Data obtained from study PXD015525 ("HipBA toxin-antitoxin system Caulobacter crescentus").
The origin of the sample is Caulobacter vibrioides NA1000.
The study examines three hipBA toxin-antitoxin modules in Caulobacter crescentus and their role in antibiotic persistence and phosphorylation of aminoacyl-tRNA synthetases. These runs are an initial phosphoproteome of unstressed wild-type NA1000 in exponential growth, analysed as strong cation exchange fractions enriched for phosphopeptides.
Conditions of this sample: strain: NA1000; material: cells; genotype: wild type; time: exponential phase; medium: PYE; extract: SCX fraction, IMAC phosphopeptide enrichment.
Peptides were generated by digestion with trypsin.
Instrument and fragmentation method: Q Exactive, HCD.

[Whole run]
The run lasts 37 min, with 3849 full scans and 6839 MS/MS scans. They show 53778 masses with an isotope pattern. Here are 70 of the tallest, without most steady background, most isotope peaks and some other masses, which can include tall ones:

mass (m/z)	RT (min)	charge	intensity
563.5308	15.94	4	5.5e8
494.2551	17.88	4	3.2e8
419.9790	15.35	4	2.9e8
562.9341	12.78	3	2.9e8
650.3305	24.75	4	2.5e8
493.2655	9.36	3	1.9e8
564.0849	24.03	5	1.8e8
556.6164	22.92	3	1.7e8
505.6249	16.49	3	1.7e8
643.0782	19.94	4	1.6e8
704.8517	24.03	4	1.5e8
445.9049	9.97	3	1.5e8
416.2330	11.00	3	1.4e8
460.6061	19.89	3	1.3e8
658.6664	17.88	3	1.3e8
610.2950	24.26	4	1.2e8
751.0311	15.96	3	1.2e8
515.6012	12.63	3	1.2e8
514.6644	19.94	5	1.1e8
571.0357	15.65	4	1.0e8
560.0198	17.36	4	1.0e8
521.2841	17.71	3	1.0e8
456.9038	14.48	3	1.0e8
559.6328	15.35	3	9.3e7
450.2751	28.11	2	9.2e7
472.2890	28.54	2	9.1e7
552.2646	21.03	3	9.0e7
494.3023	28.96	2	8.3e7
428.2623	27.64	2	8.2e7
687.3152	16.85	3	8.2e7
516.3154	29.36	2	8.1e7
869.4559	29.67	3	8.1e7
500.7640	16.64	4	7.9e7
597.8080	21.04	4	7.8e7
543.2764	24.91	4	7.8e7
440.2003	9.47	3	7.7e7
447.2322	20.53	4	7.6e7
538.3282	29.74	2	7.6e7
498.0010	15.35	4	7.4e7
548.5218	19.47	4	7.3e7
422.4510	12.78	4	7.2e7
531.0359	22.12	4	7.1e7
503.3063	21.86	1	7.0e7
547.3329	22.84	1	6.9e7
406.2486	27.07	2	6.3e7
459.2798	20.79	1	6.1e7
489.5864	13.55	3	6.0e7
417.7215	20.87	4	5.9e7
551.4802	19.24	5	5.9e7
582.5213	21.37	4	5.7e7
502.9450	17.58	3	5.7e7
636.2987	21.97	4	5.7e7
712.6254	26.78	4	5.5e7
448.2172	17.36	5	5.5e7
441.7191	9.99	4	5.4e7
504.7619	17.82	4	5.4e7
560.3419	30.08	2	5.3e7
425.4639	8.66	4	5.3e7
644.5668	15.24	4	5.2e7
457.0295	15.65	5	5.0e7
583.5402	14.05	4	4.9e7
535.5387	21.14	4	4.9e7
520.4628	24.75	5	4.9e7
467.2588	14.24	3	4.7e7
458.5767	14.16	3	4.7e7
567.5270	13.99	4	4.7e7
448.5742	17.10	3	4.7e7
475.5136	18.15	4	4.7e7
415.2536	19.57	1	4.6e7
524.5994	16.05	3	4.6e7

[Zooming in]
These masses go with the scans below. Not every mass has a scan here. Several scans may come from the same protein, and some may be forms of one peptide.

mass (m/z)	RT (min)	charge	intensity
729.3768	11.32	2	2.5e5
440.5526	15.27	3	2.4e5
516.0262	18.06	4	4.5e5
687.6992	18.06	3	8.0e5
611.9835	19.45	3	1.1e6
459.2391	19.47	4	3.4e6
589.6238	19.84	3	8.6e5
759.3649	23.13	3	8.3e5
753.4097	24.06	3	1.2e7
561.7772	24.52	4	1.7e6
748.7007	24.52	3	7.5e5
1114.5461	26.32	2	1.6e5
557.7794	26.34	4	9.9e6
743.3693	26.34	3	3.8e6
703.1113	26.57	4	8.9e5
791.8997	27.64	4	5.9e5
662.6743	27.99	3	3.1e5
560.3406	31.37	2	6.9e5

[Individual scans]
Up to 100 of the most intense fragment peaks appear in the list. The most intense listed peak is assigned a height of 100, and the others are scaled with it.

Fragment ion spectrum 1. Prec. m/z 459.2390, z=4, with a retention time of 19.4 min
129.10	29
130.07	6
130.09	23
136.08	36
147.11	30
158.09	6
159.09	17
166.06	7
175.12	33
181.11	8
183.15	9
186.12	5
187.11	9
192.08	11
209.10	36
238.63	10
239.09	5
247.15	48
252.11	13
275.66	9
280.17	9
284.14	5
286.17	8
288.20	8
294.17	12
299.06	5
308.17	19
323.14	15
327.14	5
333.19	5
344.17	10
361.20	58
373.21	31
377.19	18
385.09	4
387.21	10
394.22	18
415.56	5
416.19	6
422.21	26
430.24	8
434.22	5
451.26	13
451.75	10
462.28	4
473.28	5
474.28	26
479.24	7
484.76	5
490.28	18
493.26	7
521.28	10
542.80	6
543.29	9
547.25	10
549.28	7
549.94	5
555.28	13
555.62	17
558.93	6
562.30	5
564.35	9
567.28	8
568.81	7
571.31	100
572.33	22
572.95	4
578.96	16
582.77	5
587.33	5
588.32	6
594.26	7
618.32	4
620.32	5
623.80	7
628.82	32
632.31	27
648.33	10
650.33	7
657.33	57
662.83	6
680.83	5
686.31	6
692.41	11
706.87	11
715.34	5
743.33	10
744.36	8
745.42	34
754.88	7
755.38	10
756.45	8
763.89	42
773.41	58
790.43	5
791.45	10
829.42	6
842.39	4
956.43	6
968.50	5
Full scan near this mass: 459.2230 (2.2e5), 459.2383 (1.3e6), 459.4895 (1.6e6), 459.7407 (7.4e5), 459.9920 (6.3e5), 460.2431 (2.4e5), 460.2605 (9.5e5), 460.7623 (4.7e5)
Assignment: VAHNVGDGVREEPLWR
Confidence in the match: confident, 99%
Protein: DUF1287 domain-containing protein (CCNA_01443, A0A0H3C837)
Interpreted peaks:
- y1-NH3+, 158.09
- immonium W, 159.09
- y1+, 175.12
- internal AH-CO, 181.11
- internal AH, 209.10
- internal HN, 252.11
- y4++, 286.17
- b3+, 308.17
- internal AHN, 323.14
- y2-NH3+, 344.17
- y2+, 361.20
- a4+, 394.22
- b4+, 422.21
- y3+, 474.28
- y7++, 493.26
- b5+, 521.28
- y8++, 542.80
- y14+++, 555.28
- y14+++ isotope, 555.62
- y9-H2O++, 562.30
- y9++, 571.31
- y15+++, 578.96
- b12-NH3++, 623.80
- y10++, 628.82
- b12++, 632.31
- y11-H2O++, 648.33
- y11++, 657.33
- b13++, 680.83
- y12++, 706.87
- y13-H2O++, 754.88
- y13-NH3++, 755.38
- y13++, 763.89
- y6+, 829.42
- y7-NH3+, 968.50

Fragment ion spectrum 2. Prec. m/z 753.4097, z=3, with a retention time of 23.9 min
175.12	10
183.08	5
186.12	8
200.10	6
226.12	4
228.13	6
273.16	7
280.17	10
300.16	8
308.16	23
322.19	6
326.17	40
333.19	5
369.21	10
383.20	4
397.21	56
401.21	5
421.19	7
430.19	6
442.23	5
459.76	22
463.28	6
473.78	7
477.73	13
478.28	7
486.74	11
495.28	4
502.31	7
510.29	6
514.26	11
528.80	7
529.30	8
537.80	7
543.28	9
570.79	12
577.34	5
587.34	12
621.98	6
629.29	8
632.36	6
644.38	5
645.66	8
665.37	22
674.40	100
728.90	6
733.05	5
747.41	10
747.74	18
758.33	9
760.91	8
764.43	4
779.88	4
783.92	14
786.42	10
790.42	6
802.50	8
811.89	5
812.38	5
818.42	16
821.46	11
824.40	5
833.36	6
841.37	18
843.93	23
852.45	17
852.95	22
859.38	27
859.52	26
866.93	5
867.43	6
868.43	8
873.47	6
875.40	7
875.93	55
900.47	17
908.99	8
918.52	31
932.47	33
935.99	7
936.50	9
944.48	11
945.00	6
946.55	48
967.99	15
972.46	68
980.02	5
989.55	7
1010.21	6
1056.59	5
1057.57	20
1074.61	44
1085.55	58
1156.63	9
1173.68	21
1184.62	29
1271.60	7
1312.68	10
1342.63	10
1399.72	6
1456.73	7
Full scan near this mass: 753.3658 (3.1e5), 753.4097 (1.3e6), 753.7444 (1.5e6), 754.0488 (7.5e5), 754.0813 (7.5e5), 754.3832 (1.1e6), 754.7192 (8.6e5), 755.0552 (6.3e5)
Assignment: RLEDDETLLVQSGKPVGVFR
Confidence in the match: confident, 99%
Protein: Urocanate hydratase (hutU, B8H2R9)
Interpreted peaks:
- y1+, 175.12
- internal GK, 186.12
- internal VQ, 228.13
- internal SGK, 273.16
- y2+, 322.19
- internal QSGK, 401.21
- b7-H2O++, 421.19
- b7++, 430.19
- y9++, 473.78
- b8-H2O++, 477.73
- y4+, 478.28
- b8++, 486.74
- b4+, 514.26
- y10-H2O++, 528.80
- y10-NH3++, 529.30
- y10++, 537.80
- b9++, 543.28
- y5+, 577.34
- y11++, 587.34
- b5+, 629.29
- y6+, 674.40
- precursor-H2O+++, 747.41
- precursor-NH3+++, 747.74
- b6+, 758.33
- b14-H2O++, 783.92
- y7+, 802.50
- b7-H2O+, 841.37
- b7+, 859.38
- y8+, 859.52
- y9+, 946.55
- b8+, 972.46
- y10-H2O+, 1056.59
- y10-NH3+, 1057.57
- y10+, 1074.61
- b9+, 1085.55
- y11-NH3+, 1156.63
- y11+, 1173.68
- b10+, 1184.62
- b11+, 1312.68
- b12+, 1399.72
- b13+, 1456.73

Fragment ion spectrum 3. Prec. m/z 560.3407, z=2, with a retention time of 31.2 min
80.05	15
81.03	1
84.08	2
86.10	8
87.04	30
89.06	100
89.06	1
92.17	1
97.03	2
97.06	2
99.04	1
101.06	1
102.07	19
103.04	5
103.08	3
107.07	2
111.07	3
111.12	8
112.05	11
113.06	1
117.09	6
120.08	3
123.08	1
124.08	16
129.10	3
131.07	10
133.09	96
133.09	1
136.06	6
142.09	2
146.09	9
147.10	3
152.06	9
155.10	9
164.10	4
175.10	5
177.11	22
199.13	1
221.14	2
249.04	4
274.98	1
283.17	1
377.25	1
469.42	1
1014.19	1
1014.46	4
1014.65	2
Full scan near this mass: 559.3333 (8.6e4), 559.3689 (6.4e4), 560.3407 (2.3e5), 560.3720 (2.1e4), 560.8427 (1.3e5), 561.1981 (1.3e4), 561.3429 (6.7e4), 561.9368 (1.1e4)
Assignment: unidentified

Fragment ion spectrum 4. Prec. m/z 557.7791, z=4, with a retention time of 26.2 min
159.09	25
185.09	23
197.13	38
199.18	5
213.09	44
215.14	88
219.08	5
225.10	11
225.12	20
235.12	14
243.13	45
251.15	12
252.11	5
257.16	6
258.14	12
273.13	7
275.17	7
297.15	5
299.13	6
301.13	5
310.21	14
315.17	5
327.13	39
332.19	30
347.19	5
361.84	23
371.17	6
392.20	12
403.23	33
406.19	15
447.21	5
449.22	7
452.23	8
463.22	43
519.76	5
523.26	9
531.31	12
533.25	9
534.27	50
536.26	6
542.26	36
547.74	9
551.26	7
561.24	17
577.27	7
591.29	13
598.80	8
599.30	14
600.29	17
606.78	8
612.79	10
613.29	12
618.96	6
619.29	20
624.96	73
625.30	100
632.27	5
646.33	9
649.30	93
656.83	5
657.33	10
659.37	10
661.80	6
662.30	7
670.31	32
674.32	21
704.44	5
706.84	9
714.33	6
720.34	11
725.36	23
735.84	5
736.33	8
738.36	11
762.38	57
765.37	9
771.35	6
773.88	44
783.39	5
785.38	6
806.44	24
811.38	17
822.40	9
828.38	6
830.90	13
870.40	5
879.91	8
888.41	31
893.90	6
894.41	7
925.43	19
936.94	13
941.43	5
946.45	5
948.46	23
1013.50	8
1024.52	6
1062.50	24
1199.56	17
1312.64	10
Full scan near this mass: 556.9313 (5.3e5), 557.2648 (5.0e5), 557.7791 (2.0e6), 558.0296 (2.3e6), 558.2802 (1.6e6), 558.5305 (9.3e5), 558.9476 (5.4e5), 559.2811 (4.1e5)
Assignment: ELIPDNPHLHNWLDMAGQK
Confidence in the match: confident, 99%
Protein: Urocanate hydratase (hutU, B8H2R9)
Interpreted peaks:
- immonium W, 159.09
- internal PD-CO, 185.09
- internal PD, 213.09
- a2+, 215.14
- b2-H2O+, 225.12
- internal PH, 235.12
- b2+, 243.13
- internal HL, 251.15
- internal HN, 252.11
- y2-H2O+, 257.16
- y2-NH3+, 258.14
- internal NW-CO, 273.13
- y2+, 275.17
- internal NW, 301.13
- y3-NH3+, 315.17
- internal PDN, 327.13
- y3+, 332.19
- y4+, 403.23
- y5+, 534.27
- internal PDNPH, 561.24
- internal PHLHN, 599.30
- y10++, 600.29
- y16+++, 624.96
- y16+++ isotope, 625.30
- y6-NH3+, 632.27
- y6+, 649.30
- y11++, 656.83
- internal PDNPHL, 674.32
- y12++, 725.36
- y7+, 762.38
- y13-NH3++, 765.37
- y13++, 773.88
- internal PHLHNW, 785.38
- y14++, 830.90
- y15-NH3++, 879.91
- y15++, 888.41
- y16++, 936.94
- y8+, 948.46
- y9+, 1062.50
- y10+, 1199.56
- y11+, 1312.64

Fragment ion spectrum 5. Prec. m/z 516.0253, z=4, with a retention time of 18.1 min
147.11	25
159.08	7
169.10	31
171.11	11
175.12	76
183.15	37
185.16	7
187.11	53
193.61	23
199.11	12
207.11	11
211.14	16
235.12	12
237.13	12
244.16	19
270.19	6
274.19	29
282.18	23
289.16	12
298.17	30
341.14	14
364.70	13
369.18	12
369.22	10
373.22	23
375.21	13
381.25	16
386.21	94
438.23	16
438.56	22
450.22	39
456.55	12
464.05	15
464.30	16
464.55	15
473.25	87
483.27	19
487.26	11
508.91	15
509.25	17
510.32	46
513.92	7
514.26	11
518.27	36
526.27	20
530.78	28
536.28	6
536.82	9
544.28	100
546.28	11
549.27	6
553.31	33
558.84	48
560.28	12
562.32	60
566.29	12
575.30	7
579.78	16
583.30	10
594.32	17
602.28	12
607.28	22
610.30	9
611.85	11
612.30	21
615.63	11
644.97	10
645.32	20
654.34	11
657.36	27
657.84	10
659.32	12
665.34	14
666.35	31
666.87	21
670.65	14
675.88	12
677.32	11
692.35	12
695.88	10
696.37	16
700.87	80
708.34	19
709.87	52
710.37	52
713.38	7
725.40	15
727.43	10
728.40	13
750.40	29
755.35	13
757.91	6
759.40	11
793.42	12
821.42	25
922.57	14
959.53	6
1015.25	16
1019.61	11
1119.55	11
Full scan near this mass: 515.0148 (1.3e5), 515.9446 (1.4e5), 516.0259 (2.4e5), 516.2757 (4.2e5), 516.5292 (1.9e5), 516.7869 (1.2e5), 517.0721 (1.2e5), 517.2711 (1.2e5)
Assignment: APIVIGRDHLDSGSVASPNR
Confidence in the match: confident, 99%
Protein: Urocanate hydratase (hutU, B8H2R9)
Interpreted peaks:
- b2+, 169.10
- y1+, 175.12
- y3++, 193.61
- y4++, 237.13
- b3+, 282.18
- y2+, 289.16
- y3-NH3+, 369.18
- b4+, 381.25
- y3+, 386.21
- y4+, 473.25
- y5-H2O+, 526.27
- b10++, 536.82
- y5+, 544.28
- b11++, 594.32
- b13-H2O++, 657.36
- b13-NH3++, 657.84
- b13++, 666.35
- b14-H2O++, 700.87
- b14++, 709.87
- b14++ isotope, 710.37
- b15-H2O++, 750.40
- b15++, 759.40
- b9+, 959.53

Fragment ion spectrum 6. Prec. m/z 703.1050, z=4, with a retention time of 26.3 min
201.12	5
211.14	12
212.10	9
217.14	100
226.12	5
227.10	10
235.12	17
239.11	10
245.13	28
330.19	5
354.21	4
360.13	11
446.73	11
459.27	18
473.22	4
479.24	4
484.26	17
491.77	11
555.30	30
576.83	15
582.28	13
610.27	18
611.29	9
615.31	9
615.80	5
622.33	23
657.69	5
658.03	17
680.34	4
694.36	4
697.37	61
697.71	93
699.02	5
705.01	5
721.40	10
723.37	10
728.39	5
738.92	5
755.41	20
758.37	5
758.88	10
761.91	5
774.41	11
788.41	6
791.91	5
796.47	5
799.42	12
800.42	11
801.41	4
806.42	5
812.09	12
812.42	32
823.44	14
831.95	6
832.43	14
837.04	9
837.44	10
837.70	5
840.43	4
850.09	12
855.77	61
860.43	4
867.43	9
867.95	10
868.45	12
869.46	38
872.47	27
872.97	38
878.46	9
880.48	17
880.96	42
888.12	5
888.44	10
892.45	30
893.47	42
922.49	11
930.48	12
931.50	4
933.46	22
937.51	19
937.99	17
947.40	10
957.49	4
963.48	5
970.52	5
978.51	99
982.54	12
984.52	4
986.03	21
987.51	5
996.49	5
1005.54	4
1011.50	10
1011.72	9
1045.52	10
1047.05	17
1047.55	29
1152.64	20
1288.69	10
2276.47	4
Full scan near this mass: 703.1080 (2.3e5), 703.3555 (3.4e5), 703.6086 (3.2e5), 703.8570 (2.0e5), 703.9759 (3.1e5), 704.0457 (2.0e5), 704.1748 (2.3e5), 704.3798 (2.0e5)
Assignment: MLMNNLHPDVAERPEELVVYGGIGR
Confidence in the match: fairly confident, 90%
Protein: Urocanate hydratase (hutU, B8H2R9)
Interpreted peaks:
- a2+, 217.14
- b2+, 245.13
- internal MNN, 360.13
- y5+, 459.27
- internal LMNN, 473.22
- internal NNLH, 479.24
- y6+, 622.33
- y7+, 721.40
- y22+++, 812.09
- y22+++ isotope, 812.42
- y23+++, 855.77
- y16++, 872.47
- y16++ isotope, 872.97
- y24+++, 893.47
- y18++, 978.51
- y19++, 1047.05
- y19++ isotope, 1047.55
- y12+, 1288.69

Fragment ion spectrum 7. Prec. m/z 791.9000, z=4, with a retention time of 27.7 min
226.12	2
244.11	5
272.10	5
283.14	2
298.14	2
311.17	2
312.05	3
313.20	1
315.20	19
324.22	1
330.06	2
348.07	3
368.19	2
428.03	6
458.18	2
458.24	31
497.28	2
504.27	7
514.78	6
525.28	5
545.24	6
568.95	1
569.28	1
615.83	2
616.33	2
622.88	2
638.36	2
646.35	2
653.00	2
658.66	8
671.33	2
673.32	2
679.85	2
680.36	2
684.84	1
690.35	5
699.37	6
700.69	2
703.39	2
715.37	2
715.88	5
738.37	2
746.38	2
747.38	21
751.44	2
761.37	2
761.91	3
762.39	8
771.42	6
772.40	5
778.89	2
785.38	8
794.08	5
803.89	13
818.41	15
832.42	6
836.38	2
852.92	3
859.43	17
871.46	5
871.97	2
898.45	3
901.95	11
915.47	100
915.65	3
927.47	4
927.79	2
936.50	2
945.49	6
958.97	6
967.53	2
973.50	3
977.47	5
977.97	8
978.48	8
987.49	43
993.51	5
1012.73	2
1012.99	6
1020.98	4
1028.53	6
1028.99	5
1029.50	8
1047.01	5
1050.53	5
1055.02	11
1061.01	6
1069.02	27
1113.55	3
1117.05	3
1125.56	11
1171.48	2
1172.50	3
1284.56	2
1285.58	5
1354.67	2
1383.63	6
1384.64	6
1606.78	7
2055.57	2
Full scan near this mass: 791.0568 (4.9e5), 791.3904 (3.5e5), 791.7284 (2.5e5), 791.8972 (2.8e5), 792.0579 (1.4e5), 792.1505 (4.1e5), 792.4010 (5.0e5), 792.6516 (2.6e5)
Assignment: GVRPDLLTDQTSAHDPVNGYLPAGWSLER
Confidence in the match: confident, 99%
Protein: Urocanate hydratase (hutU, B8H2R9)
Interpreted peaks:
- internal PAG, 226.12
- internal GW, 244.11
- b6-NH3++, 311.17
- b3+, 313.20
- internal PVNG, 368.19
- y8++, 458.24
- a5+, 497.28
- y4+, 504.27
- y9++, 514.78
- b5+, 525.28
- b6+, 638.36
- b19+++, 658.66
- y5-NH3+, 673.32
- y5+, 690.35
- b14++, 746.38
- y6+, 747.38
- b7+, 751.44
- b15++, 803.89
- y7+, 818.41
- y8-NH3+, 898.45
- b17++, 901.95
- y8+, 915.47
- b18++, 958.97
- b9+, 967.53
- b19-H2O++, 978.48
- b19++, 987.49
- y9+, 1028.53
- b20++, 1069.02
- b21-NH3++, 1117.05
- b21++, 1125.56
- b13+, 1354.67
- b15+, 1606.78

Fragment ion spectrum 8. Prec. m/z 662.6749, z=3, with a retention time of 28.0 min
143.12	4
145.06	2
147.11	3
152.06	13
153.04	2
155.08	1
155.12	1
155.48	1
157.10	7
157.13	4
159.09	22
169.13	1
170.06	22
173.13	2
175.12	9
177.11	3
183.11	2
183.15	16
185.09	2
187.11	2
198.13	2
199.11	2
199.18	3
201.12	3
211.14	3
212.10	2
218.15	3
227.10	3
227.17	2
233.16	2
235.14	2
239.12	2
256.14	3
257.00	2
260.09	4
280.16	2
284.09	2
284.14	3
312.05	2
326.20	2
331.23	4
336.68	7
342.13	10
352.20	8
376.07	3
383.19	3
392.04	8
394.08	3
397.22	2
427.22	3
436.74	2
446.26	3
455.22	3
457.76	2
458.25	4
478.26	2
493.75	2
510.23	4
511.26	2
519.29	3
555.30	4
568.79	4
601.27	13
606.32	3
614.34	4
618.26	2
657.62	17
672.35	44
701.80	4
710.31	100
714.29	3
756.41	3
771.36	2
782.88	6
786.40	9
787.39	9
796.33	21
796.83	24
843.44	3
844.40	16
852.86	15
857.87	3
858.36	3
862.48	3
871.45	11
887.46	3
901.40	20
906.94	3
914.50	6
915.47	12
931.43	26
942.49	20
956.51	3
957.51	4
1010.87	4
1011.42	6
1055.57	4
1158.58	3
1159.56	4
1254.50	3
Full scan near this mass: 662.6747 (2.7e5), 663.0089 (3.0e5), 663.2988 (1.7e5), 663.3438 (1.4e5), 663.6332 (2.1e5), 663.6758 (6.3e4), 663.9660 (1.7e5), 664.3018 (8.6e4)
Assignment: GVGPFRWAALSGDPEDIAK
Confidence in the match: confident, 99%
Protein: Urocanate hydratase (hutU, B8H2R9)
Interpreted peaks:
- y1+, 147.11
- b2+, 157.10
- immonium W, 159.09
- y2-NH3+, 201.12
- y2+, 218.15
- internal SGD, 260.09
- y3+, 331.23
- y6++, 336.68
- internal DPE, 342.13
- b8-H2O++, 427.22
- y4+, 446.26
- internal GPFR, 458.25
- b10-H2O++, 519.29
- b6+, 614.34
- y6+, 672.35
- y8+, 844.40
- b8+, 871.45
- y17-NH3++, 906.94
- a9+, 914.50
- y17++, 915.47
- y9+, 931.43
- b9+, 942.49
- b10+, 1055.57

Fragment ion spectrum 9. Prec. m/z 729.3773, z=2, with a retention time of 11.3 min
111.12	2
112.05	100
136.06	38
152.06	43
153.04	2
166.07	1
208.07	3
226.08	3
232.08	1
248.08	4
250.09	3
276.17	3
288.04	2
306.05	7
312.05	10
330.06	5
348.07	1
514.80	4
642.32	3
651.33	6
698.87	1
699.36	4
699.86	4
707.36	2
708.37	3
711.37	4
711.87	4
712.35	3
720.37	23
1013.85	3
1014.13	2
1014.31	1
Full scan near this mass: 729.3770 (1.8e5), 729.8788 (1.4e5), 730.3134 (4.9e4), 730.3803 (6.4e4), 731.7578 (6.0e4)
Assignment: not identified

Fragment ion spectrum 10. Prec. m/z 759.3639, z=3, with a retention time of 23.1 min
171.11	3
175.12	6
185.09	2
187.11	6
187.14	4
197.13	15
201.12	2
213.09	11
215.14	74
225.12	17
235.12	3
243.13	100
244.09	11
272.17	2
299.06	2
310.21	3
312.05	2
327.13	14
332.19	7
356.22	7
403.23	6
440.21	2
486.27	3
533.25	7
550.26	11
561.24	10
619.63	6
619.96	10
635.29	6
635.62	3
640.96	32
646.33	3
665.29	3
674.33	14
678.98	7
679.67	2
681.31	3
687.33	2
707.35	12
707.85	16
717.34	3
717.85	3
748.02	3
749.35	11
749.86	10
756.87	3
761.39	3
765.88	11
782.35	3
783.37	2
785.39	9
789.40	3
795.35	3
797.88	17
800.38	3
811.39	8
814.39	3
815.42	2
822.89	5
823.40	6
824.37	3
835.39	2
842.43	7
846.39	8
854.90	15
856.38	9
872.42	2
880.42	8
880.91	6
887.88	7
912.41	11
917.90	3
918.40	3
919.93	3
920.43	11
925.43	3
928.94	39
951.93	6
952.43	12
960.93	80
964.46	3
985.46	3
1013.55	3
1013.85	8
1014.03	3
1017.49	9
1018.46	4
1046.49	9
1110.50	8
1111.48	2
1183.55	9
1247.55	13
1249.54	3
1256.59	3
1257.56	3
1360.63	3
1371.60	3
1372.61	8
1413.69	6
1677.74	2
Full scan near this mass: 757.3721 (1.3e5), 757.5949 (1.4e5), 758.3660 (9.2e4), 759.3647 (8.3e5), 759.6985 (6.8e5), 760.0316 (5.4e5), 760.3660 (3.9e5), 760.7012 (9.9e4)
Compared with scan 4, this peptide measures about 47.98 Da heavier. The peaks in common include that scan's b2+, y3+ and y4+. Shifted by that mass, divided by the ion's charge: scan 4's y9+ to 1110.50, y10+ to 1247.55, y11+ to 1360.63, y12++ to 749.35, y13++ to 797.88.
Assignment: ELIPDNPHLHNW[+31.9898]LDM[+15.9949]AGQK
Confidence in the match: leaning, 75%
Protein: Urocanate hydratase (hutU, B8H2R9), if the peptide is right
Interpreted peaks:
- internal PD-CO, 185.09
- internal PD, 213.09
- a2+, 215.14
- b2-H2O+, 225.12
- internal PH, 235.12
- b2+, 243.13
- internal PDN, 327.13
- y3+, 332.19
- b3+, 356.22
- y4+, 403.23
- y5-CH4SO+, 486.27
- y5+, 550.26
- internal PDNPH, 561.24
- y16+++, 640.96
- y6+, 665.29
- y12-CH4SO++, 717.34
- y12-CH4SO++ isotope, 717.85
- y12++, 749.35
- b12++, 749.86
- b7-H2O+, 761.39
- y13-CH4SO++, 765.88
- y13++, 797.88
- y14-NH3++, 846.39
- y14++, 854.90
- y15++, 912.41
- y16-CH4SO++, 928.94
- y16-H2O++, 951.93
- y16-NH3++, 952.43
- y16++, 960.93
- y17++, 1017.49
- y9-CH4SO+, 1046.49
- y9+, 1110.50
- y10-CH4SO+, 1183.55
- y10+, 1247.55
- y11+, 1360.63

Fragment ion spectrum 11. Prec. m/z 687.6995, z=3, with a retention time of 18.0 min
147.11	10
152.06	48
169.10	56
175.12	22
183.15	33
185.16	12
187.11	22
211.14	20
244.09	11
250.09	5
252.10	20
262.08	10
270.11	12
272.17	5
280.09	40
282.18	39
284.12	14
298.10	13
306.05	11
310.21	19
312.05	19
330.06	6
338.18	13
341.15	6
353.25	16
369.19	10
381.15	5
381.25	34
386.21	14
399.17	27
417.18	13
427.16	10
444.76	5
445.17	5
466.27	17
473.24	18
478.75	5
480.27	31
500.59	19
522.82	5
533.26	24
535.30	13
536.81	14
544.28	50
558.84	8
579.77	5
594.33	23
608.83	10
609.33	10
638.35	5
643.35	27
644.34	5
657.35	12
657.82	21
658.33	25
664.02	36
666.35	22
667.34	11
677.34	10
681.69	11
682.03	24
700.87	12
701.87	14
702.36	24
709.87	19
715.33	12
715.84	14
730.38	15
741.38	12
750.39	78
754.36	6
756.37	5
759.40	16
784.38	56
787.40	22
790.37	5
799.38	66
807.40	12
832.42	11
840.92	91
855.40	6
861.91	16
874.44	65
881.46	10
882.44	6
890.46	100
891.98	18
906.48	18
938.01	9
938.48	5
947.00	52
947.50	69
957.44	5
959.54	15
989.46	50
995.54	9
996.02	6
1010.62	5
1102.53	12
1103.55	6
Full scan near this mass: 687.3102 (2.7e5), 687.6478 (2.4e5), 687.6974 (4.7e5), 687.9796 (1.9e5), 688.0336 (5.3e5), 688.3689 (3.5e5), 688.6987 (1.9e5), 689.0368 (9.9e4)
The same neutral mass as scan 5, at another charge and at about the same time. Recurring here: scan 5's b11++, b13++, b14++, b15++, y1+, y3+, y4+ and y5+.
Assignment: APIVIGRDHLDSGSVASPNR
Confidence in the match: confident, 99%
Protein: Urocanate hydratase (hutU, B8H2R9)
Interpreted peaks:
- b2+, 169.10
- y1+, 175.12
- internal PI-CO, 183.15
- internal SV, 187.11
- internal PI, 211.14
- b3+, 282.18
- internal PIV, 310.21
- a4+, 353.25
- y3-NH3+, 369.19
- b4+, 381.25
- y3+, 386.21
- y4+, 473.24
- b9++, 480.27
- b10++, 536.81
- y5+, 544.28
- b11++, 594.33
- y6+, 643.35
- b13-H2O++, 657.35
- y19+++, 664.02
- b13++, 666.35
- precursor-H2O+++, 681.69
- b14-H2O++, 700.87
- b14++, 709.87
- y7+, 730.38
- b15++, 759.40
- y15++, 784.38
- y8+, 787.40
- y16++, 840.92
- y9+, 874.44
- y17-H2O++, 881.46
- y17++, 890.46
- y18-NH3++, 938.48
- y18++, 947.00
- y18++ isotope, 947.50
- b9+, 959.54
- y10+, 989.46

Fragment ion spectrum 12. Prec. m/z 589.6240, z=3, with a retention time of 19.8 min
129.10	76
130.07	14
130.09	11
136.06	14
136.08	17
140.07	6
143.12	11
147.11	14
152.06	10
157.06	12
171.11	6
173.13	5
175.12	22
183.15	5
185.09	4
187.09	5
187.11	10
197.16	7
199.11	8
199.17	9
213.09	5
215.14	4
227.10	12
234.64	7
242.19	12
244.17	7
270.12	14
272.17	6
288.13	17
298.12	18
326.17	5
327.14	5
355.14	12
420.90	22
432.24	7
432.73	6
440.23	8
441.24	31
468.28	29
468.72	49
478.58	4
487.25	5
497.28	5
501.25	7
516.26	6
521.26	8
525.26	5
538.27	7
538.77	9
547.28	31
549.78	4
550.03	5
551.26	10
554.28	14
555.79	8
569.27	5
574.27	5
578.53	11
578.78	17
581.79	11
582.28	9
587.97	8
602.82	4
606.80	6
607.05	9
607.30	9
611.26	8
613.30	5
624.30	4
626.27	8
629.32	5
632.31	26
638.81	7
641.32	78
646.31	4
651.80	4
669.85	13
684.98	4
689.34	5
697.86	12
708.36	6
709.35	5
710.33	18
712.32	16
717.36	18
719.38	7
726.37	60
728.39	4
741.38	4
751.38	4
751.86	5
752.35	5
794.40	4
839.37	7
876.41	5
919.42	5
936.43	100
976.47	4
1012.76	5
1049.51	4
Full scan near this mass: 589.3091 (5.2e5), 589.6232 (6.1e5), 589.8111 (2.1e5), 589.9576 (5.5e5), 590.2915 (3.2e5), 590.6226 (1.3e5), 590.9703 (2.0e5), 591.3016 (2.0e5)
Assignment: EWGLTSPDANIDHRR
Confidence in the match: confident, 99%
Protein: DUF1287 domain-containing protein (CCNA_01443, A0A0H3C837)
Interpreted peaks:
- y1+, 175.12
- y3++, 234.64
- a2+, 288.13
- b2-H2O+, 298.12
- b3-H2O+, 355.14
- y7-H2O++, 432.24
- y7++, 441.24
- y3+, 468.28
- y9-H2O++, 538.27
- y9-NH3++, 538.77
- y9++, 547.28
- b5-H2O+, 569.27
- y10-H2O++, 581.79
- y10-NH3++, 582.28
- internal PDANID, 626.27
- y11-H2O++, 632.31
- y11++, 641.32
- y12-NH3++, 689.34
- y12++, 697.86
- y13-H2O++, 717.36
- y13++, 726.37

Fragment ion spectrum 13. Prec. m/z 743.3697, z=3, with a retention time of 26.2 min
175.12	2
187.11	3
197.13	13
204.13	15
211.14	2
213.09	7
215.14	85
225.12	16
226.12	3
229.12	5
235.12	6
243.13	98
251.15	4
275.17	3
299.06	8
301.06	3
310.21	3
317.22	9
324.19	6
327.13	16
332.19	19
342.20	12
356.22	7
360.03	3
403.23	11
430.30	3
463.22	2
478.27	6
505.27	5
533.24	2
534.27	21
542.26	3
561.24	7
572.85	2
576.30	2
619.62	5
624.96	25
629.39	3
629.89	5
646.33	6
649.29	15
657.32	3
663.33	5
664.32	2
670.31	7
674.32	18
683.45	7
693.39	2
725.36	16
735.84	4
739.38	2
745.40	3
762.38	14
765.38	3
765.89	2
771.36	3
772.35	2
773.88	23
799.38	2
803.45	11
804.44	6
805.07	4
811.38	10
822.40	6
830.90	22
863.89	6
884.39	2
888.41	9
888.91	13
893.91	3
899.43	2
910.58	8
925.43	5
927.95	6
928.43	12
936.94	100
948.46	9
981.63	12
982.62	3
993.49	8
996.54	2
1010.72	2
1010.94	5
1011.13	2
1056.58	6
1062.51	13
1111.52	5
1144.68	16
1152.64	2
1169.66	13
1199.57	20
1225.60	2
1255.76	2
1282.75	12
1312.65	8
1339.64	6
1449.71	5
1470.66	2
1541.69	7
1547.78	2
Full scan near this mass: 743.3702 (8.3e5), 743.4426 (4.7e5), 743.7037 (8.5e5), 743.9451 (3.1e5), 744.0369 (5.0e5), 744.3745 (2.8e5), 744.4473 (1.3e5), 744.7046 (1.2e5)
Same neutral mass as scan 4, in a different charge state and at about the same time. Recurring here: scan 4's y10+, y11+, y12++, y13++, y14++, y15++, y16++ and y16+++.
Assignment: ELIPDNPHLHNWLDMAGQK
Confidence in the match: confident, 99%
Protein: Urocanate hydratase (hutU, B8H2R9)
Interpreted peaks:
- internal IP, 211.14
- internal PD, 213.09
- a2+, 215.14
- b2-H2O+, 225.12
- internal LD, 229.12
- internal PH, 235.12
- b2+, 243.13
- internal HL, 251.15
- y2+, 275.17
- internal PDN, 327.13
- y3+, 332.19
- b3+, 356.22
- y4+, 403.23
- y5+, 534.27
- internal PDNPH, 561.24
- y16+++, 624.96
- y6+, 649.29
- b6-H2O+, 664.32
- internal PDNPHL, 674.32
- y12++, 725.36
- y7+, 762.38
- y13-NH3++, 765.38
- y13++, 773.88
- y14-NH3++, 822.40
- y14++, 830.90
- y15++, 888.41
- y15++ isotope, 888.91
- b8-NH3+, 899.43
- y16-H2O++, 927.95
- y16-NH3++, 928.43
- y16++, 936.94
- y8+, 948.46
- y17++, 993.49
- y9+, 1062.51
- y10+, 1199.57
- y11+, 1312.65
- y12+, 1449.71

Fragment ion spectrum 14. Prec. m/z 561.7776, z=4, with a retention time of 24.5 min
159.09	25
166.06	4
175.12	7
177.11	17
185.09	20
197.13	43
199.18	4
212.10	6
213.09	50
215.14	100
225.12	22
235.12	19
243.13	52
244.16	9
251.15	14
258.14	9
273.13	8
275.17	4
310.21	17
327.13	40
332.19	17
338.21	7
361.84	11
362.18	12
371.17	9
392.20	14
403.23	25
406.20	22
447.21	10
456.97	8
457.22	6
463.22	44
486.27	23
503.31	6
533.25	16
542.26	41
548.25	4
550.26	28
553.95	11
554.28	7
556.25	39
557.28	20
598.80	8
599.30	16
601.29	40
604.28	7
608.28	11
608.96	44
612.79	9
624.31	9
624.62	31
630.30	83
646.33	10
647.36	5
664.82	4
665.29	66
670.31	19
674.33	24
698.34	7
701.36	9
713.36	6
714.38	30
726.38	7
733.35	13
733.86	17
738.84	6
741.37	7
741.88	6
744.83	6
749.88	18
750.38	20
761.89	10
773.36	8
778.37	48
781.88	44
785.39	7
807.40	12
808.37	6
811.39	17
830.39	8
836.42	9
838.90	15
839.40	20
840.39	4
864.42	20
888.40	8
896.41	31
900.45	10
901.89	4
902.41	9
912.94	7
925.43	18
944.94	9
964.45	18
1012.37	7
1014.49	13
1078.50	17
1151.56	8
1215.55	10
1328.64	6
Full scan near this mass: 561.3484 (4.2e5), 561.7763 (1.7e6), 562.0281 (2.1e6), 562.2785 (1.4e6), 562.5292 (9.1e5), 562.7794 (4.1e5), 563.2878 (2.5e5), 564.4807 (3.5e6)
Relative to scan 4, this peptide measures about 15.99 Da heavier. Recurring here: scan 4's b2+, y2+, y3+ and y4+. Shifted by that mass: that scan's y5+ to 550.26, y6+ to 665.29, y7+ to 778.37, y8+ to 964.45, y9+ to 1078.50.
Assignment: ELIPDNPHLHNWLDM[+15.9949]AGQK
Confidence in the match: confident, 99%
Protein: Urocanate hydratase (hutU, B8H2R9)
Interpreted peaks:
- immonium W, 159.09
- internal PD-CO, 185.09
- internal NP, 212.10
- internal PD, 213.09
- a2+, 215.14
- b2-H2O+, 225.12
- internal PH, 235.12
- b2+, 243.13
- internal HL, 251.15
- y2-NH3+, 258.14
- y2+, 275.17
- internal PDN, 327.13
- y3+, 332.19
- b3-H2O+, 338.21
- y4+, 403.23
- y5-CH4SO+, 486.27
- y5+, 550.26
- internal PHLHN, 599.30
- y6-CH4SO+, 601.29
- y10++, 608.28
- y16+++, 630.30
- y11++, 664.82
- y6+, 665.29
- internal PDNPHL, 674.33
- y12-CH4SO++, 701.36
- y7-CH4SO+, 714.38
- y12++, 733.35
- b12++, 733.86
- y13-CH4SO++, 749.88
- y13-CH4SO++ isotope, 750.38
- y13-NH3++, 773.36
- y7+, 778.37
- y13++, 781.88
- y14-NH3++, 830.39
- y14++, 838.90
- b14-NH3++, 839.40
- y15-CH4SO++, 864.42
- y15++, 896.41
- y8-CH4SO+, 900.45
- y16-CH4SO++, 912.94
- y16++, 944.94
- y8+, 964.45
- y9-CH4SO+, 1014.49
- y9+, 1078.50
- y10-CH4SO+, 1151.56
- y10+, 1215.55
- y11+, 1328.64

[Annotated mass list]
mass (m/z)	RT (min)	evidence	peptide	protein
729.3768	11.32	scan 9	unknown	-
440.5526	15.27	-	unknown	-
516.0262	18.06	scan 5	APIVIGRDHLDSGSVASPNR	hutU
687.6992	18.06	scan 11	APIVIGRDHLDSGSVASPNR	hutU
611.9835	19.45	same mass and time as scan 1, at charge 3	VAHNVGDGVREEPLWR	DUF1287 domain-containing protein (A0A0H3C837)
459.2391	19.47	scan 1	VAHNVGDGVREEPLWR	DUF1287 domain-containing protein (A0A0H3C837)
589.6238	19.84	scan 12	EWGLTSPDANIDHRR	DUF1287 domain-containing protein (A0A0H3C837)
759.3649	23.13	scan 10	ELIPDNPHLHNW[+31.9898]LDM[+15.9949]AGQK (uncertain)	hutU, if the peptide is right
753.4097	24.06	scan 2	RLEDDETLLVQSGKPVGVFR	hutU
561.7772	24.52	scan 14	ELIPDNPHLHNWLDM[+15.9949]AGQK	hutU
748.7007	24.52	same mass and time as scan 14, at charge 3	ELIPDNPHLHNWLDM[+15.9949]AGQK	hutU
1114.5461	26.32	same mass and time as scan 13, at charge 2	ELIPDNPHLHNWLDMAGQK	hutU
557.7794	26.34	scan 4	ELIPDNPHLHNWLDMAGQK	hutU
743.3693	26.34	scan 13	ELIPDNPHLHNWLDMAGQK	hutU
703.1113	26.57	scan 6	MLMNNLHPDVAERPEELVVYGGIGR	hutU
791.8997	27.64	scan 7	GVRPDLLTDQTSAHDPVNGYLPAGWSLER	hutU
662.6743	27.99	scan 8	GVGPFRWAALSGDPEDIAK	hutU
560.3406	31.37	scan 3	unknown	-

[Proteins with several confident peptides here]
- Scans 1 and 12: 2 peptides of DUF1287 domain-containing protein (CCNA_01443, A0A0H3C837). These scans cover residues 107-121 and 181-196 of its 210 residues.
- Scans 2, 4, 5, 6, 7, 8, 11, 13 and 14: 6 peptides of Urocanate hydratase (hutU, B8H2R9). These scans cover residues 31-55, 72-91, 253-281, 355-373, 380-398 and 434-453 of its 554 residues. Scan 10 may belong here too.